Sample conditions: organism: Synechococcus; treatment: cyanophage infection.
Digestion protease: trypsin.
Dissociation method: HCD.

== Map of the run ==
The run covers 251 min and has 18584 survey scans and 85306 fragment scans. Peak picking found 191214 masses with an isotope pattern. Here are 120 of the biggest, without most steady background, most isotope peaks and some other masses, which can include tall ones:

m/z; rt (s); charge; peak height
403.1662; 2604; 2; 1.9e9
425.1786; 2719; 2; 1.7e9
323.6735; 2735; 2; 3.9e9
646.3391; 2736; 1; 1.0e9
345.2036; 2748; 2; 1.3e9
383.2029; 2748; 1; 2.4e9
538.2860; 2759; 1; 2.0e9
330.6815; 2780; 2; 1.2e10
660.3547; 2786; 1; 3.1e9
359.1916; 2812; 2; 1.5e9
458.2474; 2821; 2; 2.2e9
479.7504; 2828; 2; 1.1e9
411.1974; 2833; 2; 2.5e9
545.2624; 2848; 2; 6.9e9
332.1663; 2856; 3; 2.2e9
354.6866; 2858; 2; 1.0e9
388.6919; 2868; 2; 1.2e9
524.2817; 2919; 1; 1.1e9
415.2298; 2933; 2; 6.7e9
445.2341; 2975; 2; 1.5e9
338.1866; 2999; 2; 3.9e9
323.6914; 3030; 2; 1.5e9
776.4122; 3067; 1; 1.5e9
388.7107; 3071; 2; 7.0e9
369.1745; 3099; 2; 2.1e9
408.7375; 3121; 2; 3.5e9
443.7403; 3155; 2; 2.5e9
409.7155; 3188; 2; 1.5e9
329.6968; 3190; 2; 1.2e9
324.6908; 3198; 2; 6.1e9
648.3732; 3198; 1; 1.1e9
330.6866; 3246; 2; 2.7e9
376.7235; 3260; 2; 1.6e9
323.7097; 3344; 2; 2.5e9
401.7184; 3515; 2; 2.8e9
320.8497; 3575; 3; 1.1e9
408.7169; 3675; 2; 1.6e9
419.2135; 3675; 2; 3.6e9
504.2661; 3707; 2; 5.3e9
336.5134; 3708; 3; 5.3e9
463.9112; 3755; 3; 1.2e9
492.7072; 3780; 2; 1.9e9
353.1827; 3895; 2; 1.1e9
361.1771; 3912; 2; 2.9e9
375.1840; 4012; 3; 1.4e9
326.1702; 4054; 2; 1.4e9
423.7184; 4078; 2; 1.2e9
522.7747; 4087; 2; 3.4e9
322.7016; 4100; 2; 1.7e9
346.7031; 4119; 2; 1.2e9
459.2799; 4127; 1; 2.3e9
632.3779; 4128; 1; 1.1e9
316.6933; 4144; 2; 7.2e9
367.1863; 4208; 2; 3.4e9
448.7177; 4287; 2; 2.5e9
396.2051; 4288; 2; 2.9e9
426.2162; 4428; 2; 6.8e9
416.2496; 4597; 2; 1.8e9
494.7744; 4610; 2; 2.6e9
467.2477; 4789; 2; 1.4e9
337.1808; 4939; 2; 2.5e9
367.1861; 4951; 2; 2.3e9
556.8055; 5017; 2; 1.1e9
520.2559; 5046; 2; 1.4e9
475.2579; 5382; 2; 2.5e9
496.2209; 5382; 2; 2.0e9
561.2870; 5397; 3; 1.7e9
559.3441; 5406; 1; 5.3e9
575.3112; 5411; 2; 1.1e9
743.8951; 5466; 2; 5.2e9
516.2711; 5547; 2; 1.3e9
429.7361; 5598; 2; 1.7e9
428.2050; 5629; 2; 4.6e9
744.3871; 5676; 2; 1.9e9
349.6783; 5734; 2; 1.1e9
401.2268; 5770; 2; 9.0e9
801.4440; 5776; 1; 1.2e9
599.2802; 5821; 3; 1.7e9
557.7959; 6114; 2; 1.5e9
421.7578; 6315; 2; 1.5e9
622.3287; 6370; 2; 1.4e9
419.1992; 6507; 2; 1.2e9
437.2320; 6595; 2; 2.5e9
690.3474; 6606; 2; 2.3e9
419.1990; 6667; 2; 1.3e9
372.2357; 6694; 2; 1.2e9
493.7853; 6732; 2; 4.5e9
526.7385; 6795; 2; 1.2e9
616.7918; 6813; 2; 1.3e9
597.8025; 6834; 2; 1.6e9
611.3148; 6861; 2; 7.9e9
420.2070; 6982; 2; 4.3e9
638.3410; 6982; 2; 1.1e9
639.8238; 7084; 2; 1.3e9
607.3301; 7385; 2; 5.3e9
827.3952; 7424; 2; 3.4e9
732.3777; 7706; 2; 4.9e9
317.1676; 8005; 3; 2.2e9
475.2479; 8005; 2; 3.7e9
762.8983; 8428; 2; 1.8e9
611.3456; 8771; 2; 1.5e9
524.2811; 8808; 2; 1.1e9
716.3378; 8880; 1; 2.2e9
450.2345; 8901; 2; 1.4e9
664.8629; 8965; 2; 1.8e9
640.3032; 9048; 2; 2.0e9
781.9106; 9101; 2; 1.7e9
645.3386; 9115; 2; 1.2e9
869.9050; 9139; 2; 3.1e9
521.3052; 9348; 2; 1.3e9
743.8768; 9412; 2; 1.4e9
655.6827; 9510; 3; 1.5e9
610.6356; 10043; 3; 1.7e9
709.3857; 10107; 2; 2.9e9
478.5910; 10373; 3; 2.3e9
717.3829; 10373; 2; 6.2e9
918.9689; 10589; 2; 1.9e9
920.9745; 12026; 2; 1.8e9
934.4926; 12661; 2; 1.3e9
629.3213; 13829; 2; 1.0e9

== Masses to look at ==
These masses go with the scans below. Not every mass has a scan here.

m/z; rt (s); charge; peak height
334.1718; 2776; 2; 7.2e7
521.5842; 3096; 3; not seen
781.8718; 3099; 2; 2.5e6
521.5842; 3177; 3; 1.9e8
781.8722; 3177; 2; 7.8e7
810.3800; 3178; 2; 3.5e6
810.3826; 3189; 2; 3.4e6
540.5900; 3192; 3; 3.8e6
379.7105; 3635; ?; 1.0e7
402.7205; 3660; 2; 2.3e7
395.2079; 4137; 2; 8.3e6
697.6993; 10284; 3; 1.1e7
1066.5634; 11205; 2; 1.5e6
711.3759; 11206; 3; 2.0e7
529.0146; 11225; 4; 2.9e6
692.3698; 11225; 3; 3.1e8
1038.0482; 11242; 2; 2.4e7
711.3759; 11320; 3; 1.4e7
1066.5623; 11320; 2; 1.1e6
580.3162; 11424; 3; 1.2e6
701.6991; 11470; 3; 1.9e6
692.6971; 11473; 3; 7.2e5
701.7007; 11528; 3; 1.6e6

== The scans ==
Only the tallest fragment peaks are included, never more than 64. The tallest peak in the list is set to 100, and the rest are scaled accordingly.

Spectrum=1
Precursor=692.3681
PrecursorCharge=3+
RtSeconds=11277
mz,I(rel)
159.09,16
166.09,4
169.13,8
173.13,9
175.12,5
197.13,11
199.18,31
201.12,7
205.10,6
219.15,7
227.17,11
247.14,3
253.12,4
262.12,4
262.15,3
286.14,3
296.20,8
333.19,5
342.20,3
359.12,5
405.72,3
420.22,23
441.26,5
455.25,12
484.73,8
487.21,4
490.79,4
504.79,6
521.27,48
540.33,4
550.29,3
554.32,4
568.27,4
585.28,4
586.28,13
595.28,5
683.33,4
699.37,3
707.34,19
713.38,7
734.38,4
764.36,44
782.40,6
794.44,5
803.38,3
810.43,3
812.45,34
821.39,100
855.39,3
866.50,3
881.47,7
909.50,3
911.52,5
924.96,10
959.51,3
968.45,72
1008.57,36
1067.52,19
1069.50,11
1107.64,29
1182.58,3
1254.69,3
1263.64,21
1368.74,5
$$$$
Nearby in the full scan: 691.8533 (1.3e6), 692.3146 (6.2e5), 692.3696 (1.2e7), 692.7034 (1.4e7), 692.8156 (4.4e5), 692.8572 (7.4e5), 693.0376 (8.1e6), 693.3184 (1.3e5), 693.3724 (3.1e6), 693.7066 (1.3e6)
Candidates:
1. LIDQDKVPVVFGGWTSASR | very high
Peaks accounted for:
159.09  W immonium
169.13  int(VP-CO)
175.12  y1+
197.13  int(VP)
199.18  a2+
205.10  int(FG)
219.15  int(VF-CO)
227.17  b2+
247.14  int(VF)
262.12  int(FGG)
262.15  y2+
296.20  int(VPV)
333.19  y3+
342.20  b3+
359.12  int(DQD)
420.22  y4+
455.25  b8++
484.73  y9++
487.21  int(DQDK)
504.79  b9++
521.27  y5+
554.32  b10++
585.28  b5+
707.34  y6+
713.38  b6+
764.36  y7+
794.44  b7-H2O+
803.38  y8-H2O+
812.45  b7+
821.39  y8+
909.50  b8+
924.96  y17++
968.45  y9+
1008.57  b9+
1067.52  y10+
1107.64  b10+
1263.64  y12+
1368.74  b13+

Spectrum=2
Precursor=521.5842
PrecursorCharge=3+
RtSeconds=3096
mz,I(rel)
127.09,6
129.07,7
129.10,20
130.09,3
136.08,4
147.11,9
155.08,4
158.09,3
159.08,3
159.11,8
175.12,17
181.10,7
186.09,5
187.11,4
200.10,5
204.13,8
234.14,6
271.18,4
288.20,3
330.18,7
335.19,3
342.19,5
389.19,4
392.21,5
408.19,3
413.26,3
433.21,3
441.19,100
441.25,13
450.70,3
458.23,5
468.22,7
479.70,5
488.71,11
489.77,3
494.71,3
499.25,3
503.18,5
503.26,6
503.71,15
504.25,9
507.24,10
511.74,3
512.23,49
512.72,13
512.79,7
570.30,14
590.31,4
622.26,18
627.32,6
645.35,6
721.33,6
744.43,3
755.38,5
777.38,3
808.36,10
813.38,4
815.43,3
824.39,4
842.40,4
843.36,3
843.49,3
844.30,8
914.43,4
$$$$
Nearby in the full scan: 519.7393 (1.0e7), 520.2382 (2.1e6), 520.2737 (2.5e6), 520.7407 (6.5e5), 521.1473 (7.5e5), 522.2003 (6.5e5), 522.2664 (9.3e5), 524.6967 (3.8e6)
Candidates:
1. RGQVEGQSVDDGTSK | very high
Peaks accounted for:
129.10  y1-H2O+
130.09  y1-NH3+
147.11  y1+
234.14  y2+
335.19  y3+
342.19  b3+
392.21  y4+
413.26  a4+
441.25  b4+
488.71  y10-NH3++
507.24  y5+
570.30  b5+
622.26  y6+
627.32  b6+
721.33  y7+
755.38  b7+
808.36  y8+
824.39  b8-H2O+
842.40  b8+

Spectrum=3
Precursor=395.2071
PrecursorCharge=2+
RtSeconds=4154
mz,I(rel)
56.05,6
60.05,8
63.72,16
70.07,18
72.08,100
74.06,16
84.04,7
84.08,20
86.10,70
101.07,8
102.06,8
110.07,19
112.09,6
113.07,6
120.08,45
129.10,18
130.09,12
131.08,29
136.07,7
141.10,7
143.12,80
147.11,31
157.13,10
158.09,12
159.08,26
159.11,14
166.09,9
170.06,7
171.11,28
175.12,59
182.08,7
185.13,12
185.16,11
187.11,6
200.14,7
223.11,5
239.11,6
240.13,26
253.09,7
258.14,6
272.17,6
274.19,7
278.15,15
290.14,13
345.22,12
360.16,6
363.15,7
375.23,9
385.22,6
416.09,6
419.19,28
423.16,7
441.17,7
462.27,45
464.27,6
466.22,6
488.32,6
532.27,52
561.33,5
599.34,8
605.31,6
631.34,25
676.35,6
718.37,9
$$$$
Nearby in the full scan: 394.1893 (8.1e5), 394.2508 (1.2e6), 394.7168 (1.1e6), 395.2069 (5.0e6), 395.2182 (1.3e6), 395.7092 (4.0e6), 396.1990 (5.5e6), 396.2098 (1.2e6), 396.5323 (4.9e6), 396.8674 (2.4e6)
Candidates:
1. ASVLEDR | very high
Peaks accounted for:
60.05  S immonium
72.08  V immonium
84.04  E-H2O immonium
86.10  L/I immonium
102.06  E immonium
112.09  R-NH3 immonium
131.08  a2+
158.09  y1-NH3+
159.08  b2+
159.11  int(SV-CO)
175.12  y1+
187.11  int(SV)
240.13  b3-H2O+
258.14  b3+
290.14  y2+
419.19  y3+
532.27  y4+
631.34  y5+
718.37  y6+

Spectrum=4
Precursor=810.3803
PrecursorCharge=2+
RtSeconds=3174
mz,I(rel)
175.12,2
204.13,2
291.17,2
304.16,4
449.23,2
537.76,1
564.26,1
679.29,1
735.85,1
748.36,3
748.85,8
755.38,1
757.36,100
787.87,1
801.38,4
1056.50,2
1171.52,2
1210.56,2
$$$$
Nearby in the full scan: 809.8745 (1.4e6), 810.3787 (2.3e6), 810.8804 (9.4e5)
Candidates: not identified

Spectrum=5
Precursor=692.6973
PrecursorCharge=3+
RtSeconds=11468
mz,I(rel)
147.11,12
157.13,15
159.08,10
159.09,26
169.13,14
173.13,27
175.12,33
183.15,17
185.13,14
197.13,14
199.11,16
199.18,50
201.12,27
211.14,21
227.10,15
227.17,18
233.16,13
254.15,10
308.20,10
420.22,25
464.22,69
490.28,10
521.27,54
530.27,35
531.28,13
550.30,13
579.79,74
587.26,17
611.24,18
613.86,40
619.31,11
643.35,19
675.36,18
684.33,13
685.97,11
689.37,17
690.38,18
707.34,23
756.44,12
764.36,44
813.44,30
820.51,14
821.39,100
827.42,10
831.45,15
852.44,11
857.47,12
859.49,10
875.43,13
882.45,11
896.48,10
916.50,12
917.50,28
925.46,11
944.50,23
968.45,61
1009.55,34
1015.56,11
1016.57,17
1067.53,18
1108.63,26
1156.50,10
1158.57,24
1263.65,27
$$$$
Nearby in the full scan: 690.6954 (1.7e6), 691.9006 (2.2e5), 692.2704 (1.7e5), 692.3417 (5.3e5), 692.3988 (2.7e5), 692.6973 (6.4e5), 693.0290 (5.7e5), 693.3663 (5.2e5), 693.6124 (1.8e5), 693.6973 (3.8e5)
Compared with scan 1, this peptide measures about 0.99 Da heavier. Shared peaks include that scan's y4+, y5+, y6+, y7+, y8+, y9+, y10+ and y12+. Shifted by that mass, divided by the ion's charge: scan 1's b7+ to 813.44, b9+ to 1009.55, b10+ to 1108.63, y17++ to 925.46.
Candidates:
1. LIDQ[+0.9840]DKVPVVFGGWTSASR | high
Peaks accounted for:
159.09  W immonium
175.12  y1+
199.18  a2+
227.17  b2+
420.22  y4+
521.27  y5+
707.34  y6+
764.36  y7+
813.44  b7+
821.39  y8+
925.46  y17++
968.45  y9+
1009.55  b9+
1067.53  y10+
1108.63  b10+
1263.65  y12+

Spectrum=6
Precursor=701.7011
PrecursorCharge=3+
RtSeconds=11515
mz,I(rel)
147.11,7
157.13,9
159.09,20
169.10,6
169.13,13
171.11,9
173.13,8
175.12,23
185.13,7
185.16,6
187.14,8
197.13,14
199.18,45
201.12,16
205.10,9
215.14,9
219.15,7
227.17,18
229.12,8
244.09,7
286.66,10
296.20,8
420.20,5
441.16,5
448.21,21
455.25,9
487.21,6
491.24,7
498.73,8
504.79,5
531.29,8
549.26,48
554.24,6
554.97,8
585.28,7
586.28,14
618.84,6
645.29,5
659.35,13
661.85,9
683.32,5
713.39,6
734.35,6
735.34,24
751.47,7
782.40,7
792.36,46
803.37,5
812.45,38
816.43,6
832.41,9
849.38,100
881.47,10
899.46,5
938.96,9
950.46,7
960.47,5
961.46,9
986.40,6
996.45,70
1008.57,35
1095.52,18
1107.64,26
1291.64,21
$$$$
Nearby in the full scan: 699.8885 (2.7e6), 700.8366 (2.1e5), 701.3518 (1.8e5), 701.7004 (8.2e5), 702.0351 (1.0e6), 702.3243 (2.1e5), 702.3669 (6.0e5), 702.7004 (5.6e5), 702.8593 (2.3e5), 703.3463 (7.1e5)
Candidates:
1. LIDQDKVPVVFGGWTSAS[+27.9949]R | low
2. LIDQDKVPVVFGGWTS[+27.9949]ASR | low
Peaks accounted for (first sequence):
159.09  W immonium
169.13  int(VP-CO)
175.12  y1+
197.13  int(VP)
199.18  a2+
201.12  int(ID-CO)
205.10  int(FG)
227.17  b2+
229.12  int(ID)
296.20  int(VPV)
448.21  y4+
455.25  b8++
487.21  int(DQDK)
498.73  y9++
504.79  b9++
549.26  y5+
585.28  b5+
735.34  y6+
792.36  y7+
812.45  b7+
849.38  y8+
938.96  y17++
996.45  y9+
1008.57  b9+
1095.52  y10+
1107.64  b10+
1291.64  y12+

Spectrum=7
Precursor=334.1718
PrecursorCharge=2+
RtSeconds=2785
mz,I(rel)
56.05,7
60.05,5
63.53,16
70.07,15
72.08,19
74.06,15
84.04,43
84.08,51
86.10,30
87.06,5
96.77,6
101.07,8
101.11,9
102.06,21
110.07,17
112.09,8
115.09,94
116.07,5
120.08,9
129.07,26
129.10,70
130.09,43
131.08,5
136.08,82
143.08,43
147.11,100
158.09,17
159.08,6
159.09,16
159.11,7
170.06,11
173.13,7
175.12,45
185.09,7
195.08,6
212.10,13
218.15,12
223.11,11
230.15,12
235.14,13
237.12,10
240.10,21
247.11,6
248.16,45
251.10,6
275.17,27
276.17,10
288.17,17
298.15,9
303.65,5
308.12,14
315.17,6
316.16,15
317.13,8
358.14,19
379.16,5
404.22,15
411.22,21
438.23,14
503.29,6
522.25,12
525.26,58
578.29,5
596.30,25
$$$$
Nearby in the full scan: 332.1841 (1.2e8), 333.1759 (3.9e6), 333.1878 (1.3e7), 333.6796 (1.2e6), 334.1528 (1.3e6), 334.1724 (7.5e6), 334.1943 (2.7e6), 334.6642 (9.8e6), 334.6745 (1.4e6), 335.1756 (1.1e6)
Candidates:
1. AASYGAK | high
Peaks accounted for:
60.05  S immonium
84.08  K-NH3 immonium
101.11  K immonium
115.09  a2+
129.10  y1-H2O+
130.09  y1-NH3+
136.08  Y immonium
143.08  b2+
147.11  y1+
212.10  b3-H2O+
218.15  y2+
275.17  y3+
379.16  int(ASYG)
438.23  y4+
525.26  y5+
578.29  y6-H2O+
596.30  y6+

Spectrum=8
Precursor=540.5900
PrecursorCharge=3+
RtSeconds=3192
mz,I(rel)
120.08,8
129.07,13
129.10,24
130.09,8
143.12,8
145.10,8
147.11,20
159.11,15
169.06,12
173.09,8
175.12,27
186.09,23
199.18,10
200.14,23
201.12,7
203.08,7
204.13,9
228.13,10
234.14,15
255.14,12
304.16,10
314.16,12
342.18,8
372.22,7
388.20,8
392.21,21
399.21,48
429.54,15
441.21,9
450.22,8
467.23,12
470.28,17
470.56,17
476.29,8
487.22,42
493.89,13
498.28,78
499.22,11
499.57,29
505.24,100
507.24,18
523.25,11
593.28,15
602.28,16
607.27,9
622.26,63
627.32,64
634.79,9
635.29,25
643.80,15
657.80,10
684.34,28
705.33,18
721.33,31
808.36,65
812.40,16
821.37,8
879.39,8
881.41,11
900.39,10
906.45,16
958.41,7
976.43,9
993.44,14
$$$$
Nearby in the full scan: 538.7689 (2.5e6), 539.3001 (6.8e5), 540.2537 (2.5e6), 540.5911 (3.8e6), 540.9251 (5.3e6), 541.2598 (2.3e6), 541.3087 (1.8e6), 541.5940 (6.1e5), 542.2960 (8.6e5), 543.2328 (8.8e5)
Relative to scan 2, this peptide measures about 57.02 Da heavier. Recurring here: scan 2's y1+, y2+, y4+, y5+, y6+, y7+ and y8+. Moved by the same mass: scan 2's b3+ to 399.21, b4+ to 498.28, b5+ to 627.32, b6+ to 684.34, b7+ to 812.40.
Candidates:
1. [+57.0215]-RGQVEGQSVDDGTSK | moderate
Peaks accounted for:
129.10  y1-H2O+
130.09  y1-NH3+
147.11  y1+
186.09  int(GQ)
200.14  int(QV-CO)
228.13  int(QV)
234.14  y2+
314.16  b5++
392.21  y4+
399.21  b3+
441.21  b8-H2O++
450.22  b8++
470.28  a4+
498.28  b4+
507.24  y5+
622.26  y6+
627.32  b5+
684.34  b6+
721.33  y7+
808.36  y8+
812.40  b7+
881.41  b8-H2O+
993.44  y10+

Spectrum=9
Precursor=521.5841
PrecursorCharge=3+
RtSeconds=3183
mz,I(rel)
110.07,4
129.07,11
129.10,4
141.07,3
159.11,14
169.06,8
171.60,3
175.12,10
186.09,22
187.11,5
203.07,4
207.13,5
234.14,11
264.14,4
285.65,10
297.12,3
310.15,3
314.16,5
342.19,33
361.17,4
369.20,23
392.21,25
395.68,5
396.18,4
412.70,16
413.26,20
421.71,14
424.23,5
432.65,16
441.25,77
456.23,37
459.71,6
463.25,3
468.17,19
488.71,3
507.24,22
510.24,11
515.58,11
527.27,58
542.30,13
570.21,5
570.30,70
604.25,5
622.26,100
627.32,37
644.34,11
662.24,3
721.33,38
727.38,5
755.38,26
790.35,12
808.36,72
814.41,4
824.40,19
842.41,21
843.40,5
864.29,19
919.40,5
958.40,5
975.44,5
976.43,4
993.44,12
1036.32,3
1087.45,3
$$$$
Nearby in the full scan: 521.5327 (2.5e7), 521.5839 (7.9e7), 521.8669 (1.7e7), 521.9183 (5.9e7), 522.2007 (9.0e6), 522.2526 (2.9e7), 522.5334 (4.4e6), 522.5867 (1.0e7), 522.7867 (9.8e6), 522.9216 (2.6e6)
The same precursor as scan 2. Shared peaks include scan 2's b7+, b8+, y2+, y4+, y5+, y6+, y7+ and y8+.
Candidates:
1. RGQVEGQSVDDGTSK | very high
Peaks accounted for:
129.10  y1-H2O+
159.11  int(SV-CO)
171.60  b3++
186.09  int(GQ)
187.11  int(SV)
234.14  y2+
285.65  b5++
314.16  b6++
342.19  b3+
361.17  y7++
392.21  y4+
395.68  y8-H2O++
396.18  y8-NH3++
412.70  b8-H2O++
413.26  a4+
421.71  b8++
424.23  b4-NH3+
441.25  b4+
459.71  y9-H2O++
488.71  y10-NH3++
507.24  y5+
515.58  precursor-H2O+++
542.30  a5+
570.30  b5+
604.25  y6-H2O+
622.26  y6+
627.32  b6+
721.33  y7+
727.38  a7+
755.38  b7+
790.35  y8-H2O+
808.36  y8+
814.41  a8+
824.40  b8-H2O+
842.41  b8+
919.40  y9-NH3+
975.44  y10-H2O+
976.43  y10-NH3+
993.44  y10+

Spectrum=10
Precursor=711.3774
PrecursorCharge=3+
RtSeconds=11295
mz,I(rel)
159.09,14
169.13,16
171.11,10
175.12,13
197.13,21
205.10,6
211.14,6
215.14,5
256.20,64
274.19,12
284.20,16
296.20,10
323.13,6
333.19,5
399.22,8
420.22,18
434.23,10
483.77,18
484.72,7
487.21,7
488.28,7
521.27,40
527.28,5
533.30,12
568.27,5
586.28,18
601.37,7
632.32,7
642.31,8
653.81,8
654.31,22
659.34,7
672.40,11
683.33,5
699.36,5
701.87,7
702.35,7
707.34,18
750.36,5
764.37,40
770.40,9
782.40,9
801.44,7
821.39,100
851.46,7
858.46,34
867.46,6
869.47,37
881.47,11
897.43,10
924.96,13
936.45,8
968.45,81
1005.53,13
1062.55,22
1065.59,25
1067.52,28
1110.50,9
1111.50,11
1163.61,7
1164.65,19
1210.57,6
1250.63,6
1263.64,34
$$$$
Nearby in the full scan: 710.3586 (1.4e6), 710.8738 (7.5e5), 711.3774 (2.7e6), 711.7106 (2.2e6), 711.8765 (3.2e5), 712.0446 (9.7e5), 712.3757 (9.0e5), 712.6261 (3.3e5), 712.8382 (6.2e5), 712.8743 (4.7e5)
Relative to scan 1, the neutral mass is about 57.03 Da heavier. The peaks in common include that scan's y5+, y6+, y7+, y8+, y9+, y10+, y12+ and y17++. Moved by the same mass: scan 1's b2+ to 284.20, b3+ to 399.22, b5+ to 642.31, b6+ to 770.40, b7+ to 869.47.
Candidates:
1. [+57.0215]-LIDQDKVPVVFGGWTSASR | moderate
Peaks accounted for:
159.09  W immonium
169.13  int(VP-CO)
171.11  b1+
175.12  y1+
197.13  int(VP)
205.10  int(FG)
256.20  a2+
284.20  b2+
296.20  int(VPV)
333.19  y3+
399.22  b3+
420.22  y4+
483.77  b8++
487.21  int(DQDK)
521.27  y5+
527.28  b4+
533.30  b9++
632.32  y12++
642.31  b5+
707.34  y6+
764.37  y7+
770.40  b6+
821.39  y8+
851.46  b7-H2O+
869.47  b7+
924.96  y17++
968.45  y9+
1065.59  b9+
1067.52  y10+
1164.65  b10+
1263.64  y12+

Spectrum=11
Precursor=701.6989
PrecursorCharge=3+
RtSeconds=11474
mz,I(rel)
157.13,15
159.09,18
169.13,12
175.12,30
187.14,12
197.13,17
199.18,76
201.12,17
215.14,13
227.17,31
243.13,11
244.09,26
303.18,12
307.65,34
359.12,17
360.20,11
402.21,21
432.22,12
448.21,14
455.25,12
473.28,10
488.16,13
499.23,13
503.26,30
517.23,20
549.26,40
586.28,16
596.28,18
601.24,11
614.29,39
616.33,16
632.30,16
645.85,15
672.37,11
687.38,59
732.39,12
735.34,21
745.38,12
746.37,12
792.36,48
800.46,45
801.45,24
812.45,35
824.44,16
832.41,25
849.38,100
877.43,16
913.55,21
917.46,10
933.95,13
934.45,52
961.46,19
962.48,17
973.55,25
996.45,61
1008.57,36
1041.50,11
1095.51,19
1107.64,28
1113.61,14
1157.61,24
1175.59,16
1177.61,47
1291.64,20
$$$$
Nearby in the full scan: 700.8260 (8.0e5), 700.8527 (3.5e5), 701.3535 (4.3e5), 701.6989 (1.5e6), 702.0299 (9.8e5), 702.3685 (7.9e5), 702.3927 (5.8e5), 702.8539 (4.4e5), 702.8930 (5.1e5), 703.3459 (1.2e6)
Candidates:
1. LIDQDKVPVVFGGWTS[+27.9949]ASR | low
2. LIDQDKVPVVFGGWTSAS[+27.9949]R | low
Peaks accounted for (first sequence):
159.09  W immonium
175.12  y1+
199.18  a2+
227.17  b2+
359.12  int(DQD)
448.21  y4+
455.25  b8++
549.26  y5+
735.34  y6+
792.36  y7+
812.45  b7+
849.38  y8+
996.45  y9+
1008.57  b9+
1095.51  y10+
1107.64  b10+
1291.64  y12+

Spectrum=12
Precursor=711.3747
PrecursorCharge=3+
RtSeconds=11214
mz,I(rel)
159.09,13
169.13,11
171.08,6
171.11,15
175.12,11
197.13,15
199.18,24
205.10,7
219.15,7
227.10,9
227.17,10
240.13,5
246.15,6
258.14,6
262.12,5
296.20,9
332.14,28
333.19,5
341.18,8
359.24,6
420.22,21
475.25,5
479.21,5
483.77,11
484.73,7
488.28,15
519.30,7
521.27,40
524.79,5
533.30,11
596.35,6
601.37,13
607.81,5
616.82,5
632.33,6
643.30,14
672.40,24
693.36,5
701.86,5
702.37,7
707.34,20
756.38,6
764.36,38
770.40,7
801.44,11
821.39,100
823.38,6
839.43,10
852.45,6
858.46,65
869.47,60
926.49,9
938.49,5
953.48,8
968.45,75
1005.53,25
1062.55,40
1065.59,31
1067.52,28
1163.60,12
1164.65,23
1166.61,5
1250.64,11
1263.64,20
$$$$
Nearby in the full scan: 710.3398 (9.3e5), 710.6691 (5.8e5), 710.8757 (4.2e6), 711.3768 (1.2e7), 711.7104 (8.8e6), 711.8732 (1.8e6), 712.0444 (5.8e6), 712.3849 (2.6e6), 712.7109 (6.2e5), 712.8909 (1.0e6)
Relative to scan 1, this peptide measures about 57.02 Da heavier. The peaks in common include that scan's y5+, y6+, y7+, y8+, y9+, y9++, y10+ and y12+. Shifted by that mass, divided by the ion's charge: that scan's b6+ to 770.40, b7+ to 869.47, b8++ to 483.77, b9+ to 1065.59, b9++ to 533.30.
Candidates:
1. LIDQDK[+57.0215]VPVVFGGWTSASR | low
2. LID[+57.0215]QDKVPVVFGGWTSASR | very low
3. LIDQD[+57.0215]KVPVVFGGWTSASR | very low
Peaks accounted for (first sequence):
159.09  W immonium
169.13  int(VP-CO)
175.12  y1+
197.13  int(VP)
199.18  a2+
205.10  int(FG)
227.17  b2+
262.12  int(FGG)
296.20  int(VPV)
333.19  y3+
420.22  y4+
475.25  b8-NH3++
483.77  b8++
484.73  y9++
521.27  y5+
524.79  b9-NH3++
533.30  b9++
632.33  y12++
707.34  y6+
764.36  y7+
770.40  b6+
821.39  y8+
852.45  b7-NH3+
869.47  b7+
953.48  y17++
968.45  y9+
1065.59  b9+
1067.52  y10+
1164.65  b10+
1263.64  y12+

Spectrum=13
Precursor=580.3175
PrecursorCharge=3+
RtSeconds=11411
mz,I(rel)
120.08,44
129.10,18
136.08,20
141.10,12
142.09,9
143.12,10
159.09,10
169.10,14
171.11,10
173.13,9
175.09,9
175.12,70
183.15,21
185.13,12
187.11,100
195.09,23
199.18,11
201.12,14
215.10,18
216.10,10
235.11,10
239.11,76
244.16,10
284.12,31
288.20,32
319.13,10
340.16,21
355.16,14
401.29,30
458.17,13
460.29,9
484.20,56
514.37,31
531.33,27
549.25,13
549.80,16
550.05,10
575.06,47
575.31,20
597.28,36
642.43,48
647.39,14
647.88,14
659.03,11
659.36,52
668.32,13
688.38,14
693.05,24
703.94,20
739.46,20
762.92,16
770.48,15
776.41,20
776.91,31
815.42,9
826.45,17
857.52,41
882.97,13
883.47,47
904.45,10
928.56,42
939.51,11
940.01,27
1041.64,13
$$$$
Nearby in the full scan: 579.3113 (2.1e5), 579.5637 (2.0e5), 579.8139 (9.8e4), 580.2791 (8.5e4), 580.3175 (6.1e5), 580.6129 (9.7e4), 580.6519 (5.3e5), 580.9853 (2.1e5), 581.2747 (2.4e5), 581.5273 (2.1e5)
Candidates:
1. DVPADAEIASQQLLIR | very high
Peaks accounted for:
175.12  y1+
187.11  a2+
215.10  b2+
284.12  int(PAD)
288.20  y2+
355.16  int(PADA)
401.29  y3+
484.20  int(PADAE)
514.37  y4+
597.28  int(PADAEI)
642.43  y5+
762.92  y14++
770.48  y6+
857.52  y7+
928.56  y8+
1041.64  y9+

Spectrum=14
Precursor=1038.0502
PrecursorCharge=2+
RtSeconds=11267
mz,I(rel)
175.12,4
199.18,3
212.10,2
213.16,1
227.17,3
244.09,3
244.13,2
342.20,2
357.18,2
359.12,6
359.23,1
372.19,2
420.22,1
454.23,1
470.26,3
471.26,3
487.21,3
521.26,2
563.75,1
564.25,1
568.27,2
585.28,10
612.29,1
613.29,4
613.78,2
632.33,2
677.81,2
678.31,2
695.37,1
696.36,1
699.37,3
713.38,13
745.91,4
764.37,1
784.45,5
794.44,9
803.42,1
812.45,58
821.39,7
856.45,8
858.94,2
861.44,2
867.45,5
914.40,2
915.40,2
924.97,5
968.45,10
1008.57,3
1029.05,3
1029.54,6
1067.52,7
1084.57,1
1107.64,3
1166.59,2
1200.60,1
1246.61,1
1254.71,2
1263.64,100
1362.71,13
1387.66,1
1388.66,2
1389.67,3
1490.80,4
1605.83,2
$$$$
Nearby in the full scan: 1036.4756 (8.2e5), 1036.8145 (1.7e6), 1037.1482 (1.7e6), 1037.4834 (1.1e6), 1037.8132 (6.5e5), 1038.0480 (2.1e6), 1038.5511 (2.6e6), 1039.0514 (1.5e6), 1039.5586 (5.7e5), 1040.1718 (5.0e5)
The same neutral mass as scan 1, in a different charge state and at about the same time. The peaks in common include that scan's y4+, y5+, y7+, y8+, y9+, y10+, y12+ and y17++.
Candidates:
1. LIDQDKVPVVFGGWTSASR | very high
Peaks accounted for:
175.12  y1+
199.18  a2+
227.17  b2+
244.09  int(DQ)
244.13  int(DK)
342.20  b3+
357.18  int(IDQ)
359.12  int(DQD)
372.19  int(QDK)
420.22  y4+
470.26  b4+
471.26  int(QDKV)
487.21  int(DQDK)
521.26  y5+
585.28  b5+
695.37  b6-H2O+
696.36  b6-NH3+
713.38  b6+
745.91  y14++
764.37  y7+
784.45  a7+
794.44  b7-H2O+
803.42  y15++
812.45  b7+
821.39  y8+
858.94  y16-NH3++
867.45  y16++
924.97  y17++
968.45  y9+
1008.57  b9+
1029.05  precursor-H2O++
1029.54  precursor-NH3++
1067.52  y10+
1107.64  b10+
1166.59  y11+
1246.61  y12-NH3+
1254.71  b11+
1263.64  y12+
1362.71  y13+
1490.80  y14+
1605.83  y15+

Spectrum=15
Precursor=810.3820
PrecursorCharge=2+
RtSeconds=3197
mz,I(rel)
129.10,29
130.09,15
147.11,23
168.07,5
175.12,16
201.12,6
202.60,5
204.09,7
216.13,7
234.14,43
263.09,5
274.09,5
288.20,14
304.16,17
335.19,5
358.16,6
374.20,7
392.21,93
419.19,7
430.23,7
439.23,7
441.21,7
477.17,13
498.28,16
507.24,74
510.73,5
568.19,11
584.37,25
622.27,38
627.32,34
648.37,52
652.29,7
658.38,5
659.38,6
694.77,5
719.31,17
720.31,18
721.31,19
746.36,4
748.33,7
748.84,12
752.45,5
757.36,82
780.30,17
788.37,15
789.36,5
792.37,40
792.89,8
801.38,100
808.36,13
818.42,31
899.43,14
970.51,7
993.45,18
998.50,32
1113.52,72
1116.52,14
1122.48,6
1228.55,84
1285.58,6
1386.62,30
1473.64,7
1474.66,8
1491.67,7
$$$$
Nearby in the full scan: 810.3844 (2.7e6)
Candidates:
1. [+57.0215]-RGQVEGQSVDDGTSK | low
Peaks accounted for:
129.10  y1-H2O+
130.09  y1-NH3+
147.11  y1+
216.13  y2-H2O+
234.14  y2+
335.19  y3+
374.20  y4-H2O+
392.21  y4+
441.21  b8-H2O++
498.28  b4+
507.24  y5+
622.27  y6+
627.32  b5+
801.38  precursor-H2O++
808.36  y8+
899.43  b8+
970.51  a9+
993.45  y10+
998.50  b9+
1113.52  b10+
1122.48  y11+
1228.55  b11+
1285.58  b12+
1386.62  b13+
1473.64  b14+

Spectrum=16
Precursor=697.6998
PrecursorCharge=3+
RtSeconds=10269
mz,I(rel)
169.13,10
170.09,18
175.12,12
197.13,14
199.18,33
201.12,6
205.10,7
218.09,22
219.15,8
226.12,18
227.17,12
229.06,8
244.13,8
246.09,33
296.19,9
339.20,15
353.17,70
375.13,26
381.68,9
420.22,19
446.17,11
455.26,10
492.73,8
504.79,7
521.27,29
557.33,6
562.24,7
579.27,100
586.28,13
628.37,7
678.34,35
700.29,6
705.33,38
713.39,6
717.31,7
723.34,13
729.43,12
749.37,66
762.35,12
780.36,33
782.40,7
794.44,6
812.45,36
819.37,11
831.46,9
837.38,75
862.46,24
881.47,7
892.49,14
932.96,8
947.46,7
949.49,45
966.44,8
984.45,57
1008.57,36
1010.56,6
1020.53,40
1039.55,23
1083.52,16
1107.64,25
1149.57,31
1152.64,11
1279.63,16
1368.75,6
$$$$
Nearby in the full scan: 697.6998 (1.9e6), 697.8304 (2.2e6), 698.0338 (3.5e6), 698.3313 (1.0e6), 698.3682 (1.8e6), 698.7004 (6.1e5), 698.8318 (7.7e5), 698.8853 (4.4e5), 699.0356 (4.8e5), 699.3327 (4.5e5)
Against scan 14, this peptide measures about 15.99 Da heavier. Shared peaks include that scan's b2+, b6+, b7+, b9+, b10+, y1+, y4+ and y5+. Shifted by that mass: that scan's y7+ to 780.36, y8+ to 837.38, y9+ to 984.45, y10+ to 1083.52, y12+ to 1279.63.
Candidates:
1. LIDQDKVPVVFGGW[+15.9949]TSASR | high
Peaks accounted for:
169.13  int(VP-CO)
175.12  y1+
197.13  int(VP)
199.18  a2+
205.10  int(FG)
227.17  b2+
244.13  int(DK)
296.19  int(VPV)
353.17  y6-H2O++
381.68  y7-H2O++
420.22  y4+
455.26  b8++
492.73  y9++
504.79  b9++
521.27  y5+
705.33  y6-H2O+
713.39  b6+
723.34  y6+
762.35  y7-H2O+
780.36  y7+
794.44  b7-H2O+
812.45  b7+
819.37  y8-H2O+
837.38  y8+
932.96  y17++
966.44  y9-H2O+
984.45  y9+
1008.57  b9+
1083.52  y10+
1107.64  b10+
1279.63  y12+
1368.75  b13+

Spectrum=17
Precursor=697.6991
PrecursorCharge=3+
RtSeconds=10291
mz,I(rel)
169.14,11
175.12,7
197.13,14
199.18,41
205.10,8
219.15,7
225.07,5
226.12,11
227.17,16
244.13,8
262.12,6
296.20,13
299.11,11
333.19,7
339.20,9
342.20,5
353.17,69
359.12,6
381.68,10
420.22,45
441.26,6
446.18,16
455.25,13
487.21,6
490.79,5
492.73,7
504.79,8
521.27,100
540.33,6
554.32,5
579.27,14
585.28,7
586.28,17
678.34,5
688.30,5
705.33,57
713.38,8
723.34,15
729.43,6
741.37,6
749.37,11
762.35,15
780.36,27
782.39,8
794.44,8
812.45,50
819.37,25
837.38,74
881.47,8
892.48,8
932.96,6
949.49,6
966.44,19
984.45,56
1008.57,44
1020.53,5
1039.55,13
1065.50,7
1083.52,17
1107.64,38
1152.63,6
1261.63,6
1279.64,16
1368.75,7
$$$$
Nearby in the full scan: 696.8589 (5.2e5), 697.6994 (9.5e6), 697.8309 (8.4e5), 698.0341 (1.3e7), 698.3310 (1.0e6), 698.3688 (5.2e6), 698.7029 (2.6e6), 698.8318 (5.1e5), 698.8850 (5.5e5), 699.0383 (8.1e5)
Same precursor as scan 16 and at about the same time. Recurring here: scan 16's y6+, y7+, y8+, y9+, y9++, y10+, y12+ and y17++.
Candidates:
1. LIDQDKVPVVFGGW[+15.9949]TSASR | high
Peaks accounted for:
205.10  int(FG)
227.17  b2+
244.13  int(DK)
296.20  int(VPV)
333.19  y3+
342.20  b3+
353.17  y6-H2O++
359.12  int(DQD)
381.68  y7-H2O++
420.22  y4+
455.25  b8++
487.21  int(DQDK)
492.73  y9++
504.79  b9++
521.27  y5+
554.32  b10++
585.28  b5+
705.33  y6-H2O+
713.38  b6+
723.34  y6+
762.35  y7-H2O+
780.36  y7+
794.44  b7-H2O+
812.45  b7+
819.37  y8-H2O+
837.38  y8+
932.96  y17++
966.44  y9-H2O+
984.45  y9+
1008.57  b9+
1065.50  y10-H2O+
1083.52  y10+
1107.64  b10+
1261.63  y12-H2O+
1279.64  y12+
1368.75  b13+

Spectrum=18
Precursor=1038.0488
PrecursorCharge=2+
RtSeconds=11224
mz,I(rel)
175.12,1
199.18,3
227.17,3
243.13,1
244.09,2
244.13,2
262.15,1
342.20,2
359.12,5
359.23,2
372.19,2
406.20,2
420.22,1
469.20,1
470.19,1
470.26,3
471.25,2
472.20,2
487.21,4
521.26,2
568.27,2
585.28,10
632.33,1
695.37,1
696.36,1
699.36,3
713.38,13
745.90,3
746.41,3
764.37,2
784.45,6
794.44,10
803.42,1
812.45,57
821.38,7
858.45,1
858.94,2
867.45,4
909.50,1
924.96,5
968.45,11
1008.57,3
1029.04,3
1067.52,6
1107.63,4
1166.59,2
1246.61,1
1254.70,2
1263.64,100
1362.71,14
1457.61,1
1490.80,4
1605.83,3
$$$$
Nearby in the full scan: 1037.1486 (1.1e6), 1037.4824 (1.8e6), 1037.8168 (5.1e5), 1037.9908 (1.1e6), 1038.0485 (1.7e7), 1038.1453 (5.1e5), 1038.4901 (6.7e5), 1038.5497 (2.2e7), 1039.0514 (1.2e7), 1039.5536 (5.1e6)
Same neutral mass as scan 1, in a different charge state. The peaks in common include that scan's y4+, y5+, y7+, y8+, y9+, y10+, y12+ and y17++.
Candidates:
1. LIDQDKVPVVFGGWTSASR | very high
Peaks accounted for:
175.12  y1+
199.18  a2+
227.17  b2+
244.09  int(DQ)
244.13  int(DK)
262.15  y2+
342.20  b3+
359.12  int(DQD)
372.19  int(QDK)
420.22  y4+
470.26  b4+
471.25  int(QDKV)
472.20  int(IDQD)
487.21  int(DQDK)
521.26  y5+
585.28  b5+
632.33  y12++
695.37  b6-H2O+
696.36  b6-NH3+
713.38  b6+
745.90  y14++
746.41  y14++ M+1
764.37  y7+
784.45  a7+
794.44  b7-H2O+
803.42  y15++
812.45  b7+
821.38  y8+
858.45  y16-H2O++
858.94  y16-NH3++
867.45  y16++
909.50  b8+
924.96  y17++
968.45  y9+
1008.57  b9+
1029.04  precursor-H2O++
1067.52  y10+
1107.63  b10+
1166.59  y11+
1246.61  y12-NH3+
1254.70  b11+
1263.64  y12+
1362.71  y13+
1490.80  y14+
1605.83  y15+

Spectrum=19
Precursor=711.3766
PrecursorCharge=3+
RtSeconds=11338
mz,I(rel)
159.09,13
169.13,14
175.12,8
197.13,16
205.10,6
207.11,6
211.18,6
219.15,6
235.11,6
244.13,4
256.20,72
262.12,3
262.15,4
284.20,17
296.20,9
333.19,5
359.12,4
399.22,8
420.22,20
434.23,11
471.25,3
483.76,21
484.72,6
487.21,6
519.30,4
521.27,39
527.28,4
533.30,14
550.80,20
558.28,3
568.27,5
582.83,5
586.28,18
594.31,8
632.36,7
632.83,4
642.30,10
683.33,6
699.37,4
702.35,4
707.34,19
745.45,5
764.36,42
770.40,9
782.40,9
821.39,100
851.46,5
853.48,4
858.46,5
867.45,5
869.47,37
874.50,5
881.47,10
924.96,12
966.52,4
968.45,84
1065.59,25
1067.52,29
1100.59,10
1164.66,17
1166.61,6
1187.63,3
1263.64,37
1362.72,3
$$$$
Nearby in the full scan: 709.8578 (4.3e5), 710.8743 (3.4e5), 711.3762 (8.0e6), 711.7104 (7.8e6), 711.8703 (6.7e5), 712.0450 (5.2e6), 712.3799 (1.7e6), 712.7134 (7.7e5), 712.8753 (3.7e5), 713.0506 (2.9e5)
Relative to scan 14, this peptide measures about 57.02 Da heavier. Shared peaks include scan 14's y7+, y8+, y9+, y10+, y12+, y13+, y16++ and y17++. Shifted by that mass: scan 14's b2+ to 284.20, b3+ to 399.22, b4+ to 527.28, b5+ to 642.30, b6+ to 770.40.
Candidates:
1. [+57.0215]-LIDQDKVPVVFGGWTSASR | low
Peaks accounted for:
159.09  W immonium
169.13  int(VP-CO)
175.12  y1+
197.13  int(VP)
205.10  int(FG)
244.13  int(DK)
256.20  a2+
262.12  int(FGG)
262.15  y2+
284.20  b2+
296.20  int(VPV)
333.19  y3+
359.12  int(DQD)
399.22  b3+
420.22  y4+
471.25  int(QDKV)
483.76  b8++
487.21  int(DQDK)
521.27  y5+
527.28  b4+
533.30  b9++
582.83  b10++
642.30  b5+
707.34  y6+
764.36  y7+
770.40  b6+
821.39  y8+
851.46  b7-H2O+
867.45  y16++
869.47  b7+
924.96  y17++
966.52  b8+
968.45  y9+
1065.59  b9+
1067.52  y10+
1164.66  b10+
1263.64  y12+
1362.72  y13+

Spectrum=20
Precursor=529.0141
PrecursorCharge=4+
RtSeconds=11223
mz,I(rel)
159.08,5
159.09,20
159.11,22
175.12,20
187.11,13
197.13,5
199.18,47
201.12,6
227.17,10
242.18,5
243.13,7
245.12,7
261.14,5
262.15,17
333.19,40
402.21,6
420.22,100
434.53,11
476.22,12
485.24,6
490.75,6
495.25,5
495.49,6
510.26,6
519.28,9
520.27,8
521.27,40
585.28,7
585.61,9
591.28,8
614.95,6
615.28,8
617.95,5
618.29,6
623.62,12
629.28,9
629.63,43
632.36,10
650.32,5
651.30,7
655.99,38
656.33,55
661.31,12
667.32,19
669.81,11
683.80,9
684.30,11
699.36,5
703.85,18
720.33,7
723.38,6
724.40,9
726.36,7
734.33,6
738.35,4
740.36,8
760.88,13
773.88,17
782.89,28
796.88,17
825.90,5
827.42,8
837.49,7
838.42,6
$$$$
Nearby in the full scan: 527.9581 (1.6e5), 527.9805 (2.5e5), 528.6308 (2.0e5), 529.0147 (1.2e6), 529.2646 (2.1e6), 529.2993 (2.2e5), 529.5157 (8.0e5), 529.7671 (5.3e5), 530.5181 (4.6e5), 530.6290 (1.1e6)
Candidates: no peptide assigned

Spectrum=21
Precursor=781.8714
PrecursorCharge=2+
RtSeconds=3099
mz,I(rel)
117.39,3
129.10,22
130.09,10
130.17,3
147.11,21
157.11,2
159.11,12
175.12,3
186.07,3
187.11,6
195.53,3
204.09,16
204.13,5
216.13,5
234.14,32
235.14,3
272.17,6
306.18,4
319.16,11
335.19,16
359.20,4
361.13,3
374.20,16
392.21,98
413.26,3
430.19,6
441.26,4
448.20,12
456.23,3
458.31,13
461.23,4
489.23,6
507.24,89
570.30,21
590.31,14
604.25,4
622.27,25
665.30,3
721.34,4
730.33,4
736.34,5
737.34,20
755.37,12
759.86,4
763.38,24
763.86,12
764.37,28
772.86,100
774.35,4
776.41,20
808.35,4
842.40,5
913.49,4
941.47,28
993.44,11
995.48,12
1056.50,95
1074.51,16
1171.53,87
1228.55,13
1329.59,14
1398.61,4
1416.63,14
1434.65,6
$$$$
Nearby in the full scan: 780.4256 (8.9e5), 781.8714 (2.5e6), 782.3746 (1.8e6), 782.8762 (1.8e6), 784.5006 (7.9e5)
Same neutral mass as scan 9, in a different charge state. The peaks in common include that scan's b5+, b7+, b8+, y2+, y4+, y5+, y6+ and y10+.
Candidates:
1. RGQVEGQSVDDGTSK | very high
Peaks accounted for:
129.10  y1-H2O+
130.09  y1-NH3+
147.11  y1+
159.11  int(SV-CO)
187.11  int(SV)
216.13  y2-H2O+
234.14  y2+
335.19  y3+
361.13  int(DGTS)
374.20  y4-H2O+
392.21  y4+
430.19  int(QSVD)
441.26  b4+
489.23  y5-H2O+
507.24  y5+
570.30  b5+
604.25  y6-H2O+
622.27  y6+
665.30  b13++
755.37  b7+
772.86  precursor-H2O++
842.40  b8+
941.47  b9+
993.44  y10+
1056.50  b10+
1171.53  b11+
1228.55  b12+
1329.59  b13+
1398.61  b14-H2O+
1416.63  b14+

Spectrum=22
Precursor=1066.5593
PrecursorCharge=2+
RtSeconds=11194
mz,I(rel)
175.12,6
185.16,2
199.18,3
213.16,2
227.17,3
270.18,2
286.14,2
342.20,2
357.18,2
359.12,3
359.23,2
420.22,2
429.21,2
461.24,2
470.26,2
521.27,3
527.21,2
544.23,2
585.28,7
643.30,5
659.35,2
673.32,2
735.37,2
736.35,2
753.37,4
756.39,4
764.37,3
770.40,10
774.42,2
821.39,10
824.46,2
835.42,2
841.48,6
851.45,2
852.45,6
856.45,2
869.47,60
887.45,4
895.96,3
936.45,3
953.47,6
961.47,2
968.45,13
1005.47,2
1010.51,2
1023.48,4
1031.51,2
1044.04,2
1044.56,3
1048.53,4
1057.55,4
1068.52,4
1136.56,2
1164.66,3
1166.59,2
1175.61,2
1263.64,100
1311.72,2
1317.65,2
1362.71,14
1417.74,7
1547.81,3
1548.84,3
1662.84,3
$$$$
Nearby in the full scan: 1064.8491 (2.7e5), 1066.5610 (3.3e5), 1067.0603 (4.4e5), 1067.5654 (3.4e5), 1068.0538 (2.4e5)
Compared with scan 14, the neutral mass is about 57.02 Da heavier. The peaks in common include scan 14's y4+, y5+, y7+, y8+, y9+, y11+, y12+ and y13+. Moved by the same mass: scan 14's b6+ to 770.40, b7+ to 869.47, b10+ to 1164.66, b11+ to 1311.72, y14+ to 1547.81.
Candidates:
1. LIDQDK[+57.0215]VPVVFGGWTSASR | high
Peaks accounted for:
175.12  y1+
199.18  a2+
227.17  b2+
342.20  b3+
357.18  int(IDQ)
359.12  int(DQD)
420.22  y4+
470.26  b4+
521.27  y5+
544.23  int(DQDK[+57.0215])
585.28  b5+
753.37  b6-NH3+
764.37  y7+
770.40  b6+
774.42  y14++
821.39  y8+
841.48  a7+
851.45  b7-H2O+
852.45  b7-NH3+
869.47  b7+
887.45  y16-NH3++
895.96  y16++
953.47  y17++
968.45  y9+
1057.55  precursor-H2O++
1164.66  b10+
1166.59  y11+
1263.64  y12+
1311.72  b11+
1362.71  y13+
1547.81  y14+
1662.84  y15+

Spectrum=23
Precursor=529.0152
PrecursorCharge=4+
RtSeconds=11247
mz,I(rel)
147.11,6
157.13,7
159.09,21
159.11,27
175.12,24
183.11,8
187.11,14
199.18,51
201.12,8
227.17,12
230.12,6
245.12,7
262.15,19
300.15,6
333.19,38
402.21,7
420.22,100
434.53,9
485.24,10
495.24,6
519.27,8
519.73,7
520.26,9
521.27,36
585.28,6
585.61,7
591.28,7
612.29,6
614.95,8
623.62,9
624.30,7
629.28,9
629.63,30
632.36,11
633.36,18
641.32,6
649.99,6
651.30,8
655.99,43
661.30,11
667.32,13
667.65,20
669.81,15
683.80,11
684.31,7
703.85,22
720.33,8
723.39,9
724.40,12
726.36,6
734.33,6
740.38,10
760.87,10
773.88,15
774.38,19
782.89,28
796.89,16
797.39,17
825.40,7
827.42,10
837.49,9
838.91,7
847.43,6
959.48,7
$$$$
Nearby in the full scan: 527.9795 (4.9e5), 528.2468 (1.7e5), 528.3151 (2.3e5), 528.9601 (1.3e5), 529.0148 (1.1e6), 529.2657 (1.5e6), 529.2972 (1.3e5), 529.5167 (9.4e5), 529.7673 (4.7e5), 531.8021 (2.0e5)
Candidates: no peptide assigned

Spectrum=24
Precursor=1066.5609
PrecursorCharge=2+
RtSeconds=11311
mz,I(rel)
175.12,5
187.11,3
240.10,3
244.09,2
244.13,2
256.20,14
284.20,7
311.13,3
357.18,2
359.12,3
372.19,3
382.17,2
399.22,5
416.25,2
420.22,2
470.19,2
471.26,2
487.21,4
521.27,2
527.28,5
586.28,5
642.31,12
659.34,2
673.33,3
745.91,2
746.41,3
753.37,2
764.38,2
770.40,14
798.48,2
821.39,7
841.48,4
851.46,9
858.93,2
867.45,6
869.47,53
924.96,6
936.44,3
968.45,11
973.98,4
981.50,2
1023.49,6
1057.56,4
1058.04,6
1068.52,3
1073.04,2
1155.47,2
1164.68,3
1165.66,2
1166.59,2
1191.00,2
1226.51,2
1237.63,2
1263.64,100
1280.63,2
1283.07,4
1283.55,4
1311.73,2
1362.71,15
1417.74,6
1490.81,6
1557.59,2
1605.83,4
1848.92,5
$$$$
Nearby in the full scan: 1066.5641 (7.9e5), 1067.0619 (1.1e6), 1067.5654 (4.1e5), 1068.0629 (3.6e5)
The same precursor as scan 22, but 2 min later. A modification may sit on another residue here, which would move the fragments between the two sites. The peaks in common include that scan's y4+, y5+, y7+, y8+, y9+, y11+, y12+ and y13+.
Candidates:
1. [+57.0215]-LIDQDKVPVVFGGWTSASR | moderate
Peaks accounted for:
175.12  y1+
244.09  int(DQ)
244.13  int(DK)
256.20  a2+
284.20  b2+
357.18  int(IDQ)
359.12  int(DQD)
372.19  int(QDK)
399.22  b3+
420.22  y4+
471.26  int(QDKV)
487.21  int(DQDK)
521.27  y5+
527.28  b4+
642.31  b5+
745.91  y14++
746.41  y14++ M+1
753.37  b6-NH3+
764.38  y7+
770.40  b6+
821.39  y8+
841.48  a7+
851.46  b7-H2O+
858.93  y16-NH3++
867.45  y16++
869.47  b7+
924.96  y17++
968.45  y9+
981.50  y18++
1057.56  precursor-H2O++
1058.04  precursor-NH3++
1166.59  y11+
1263.64  y12+
1311.73  b11+
1362.71  y13+
1490.81  y14+
1605.83  y15+
1848.92  y17+

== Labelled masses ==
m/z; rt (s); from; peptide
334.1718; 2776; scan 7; AASYGAK
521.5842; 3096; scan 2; RGQVEGQSVDDGTSK
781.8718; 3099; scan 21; RGQVEGQSVDDGTSK
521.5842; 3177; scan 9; RGQVEGQSVDDGTSK
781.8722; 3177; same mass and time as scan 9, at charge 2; RGQVEGQSVDDGTSK
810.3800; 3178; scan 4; unlabelled
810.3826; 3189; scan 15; [+57.0215]-RGQVEGQSVDDGTSK (only a guess)
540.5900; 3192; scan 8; [+57.0215]-RGQVEGQSVDDGTSK (uncertain)
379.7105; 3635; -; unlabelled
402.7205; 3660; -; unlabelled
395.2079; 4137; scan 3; ASVLEDR
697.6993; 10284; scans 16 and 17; LIDQDKVPVVFGGW[+15.9949]TSASR
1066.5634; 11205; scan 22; LIDQDK[+57.0215]VPVVFGGWTSASR
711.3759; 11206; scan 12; LIDQDK[+57.0215]VPVVFGGWTSASR (uncertain)
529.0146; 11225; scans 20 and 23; unlabelled
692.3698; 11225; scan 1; LIDQDKVPVVFGGWTSASR
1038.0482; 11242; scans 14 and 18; LIDQDKVPVVFGGWTSASR
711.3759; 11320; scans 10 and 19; [+57.0215]-LIDQDKVPVVFGGWTSASR (uncertain)
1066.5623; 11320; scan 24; [+57.0215]-LIDQDKVPVVFGGWTSASR (uncertain)
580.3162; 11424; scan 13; DVPADAEIASQQLLIR
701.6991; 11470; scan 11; LIDQDKVPVVFGGWTS[+27.9949]ASR (site uncertain)
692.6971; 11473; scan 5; LIDQ[+0.9840]DKVPVVFGGWTSASR
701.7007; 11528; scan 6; LIDQDKVPVVFGGWTSAS[+27.9949]R (site uncertain)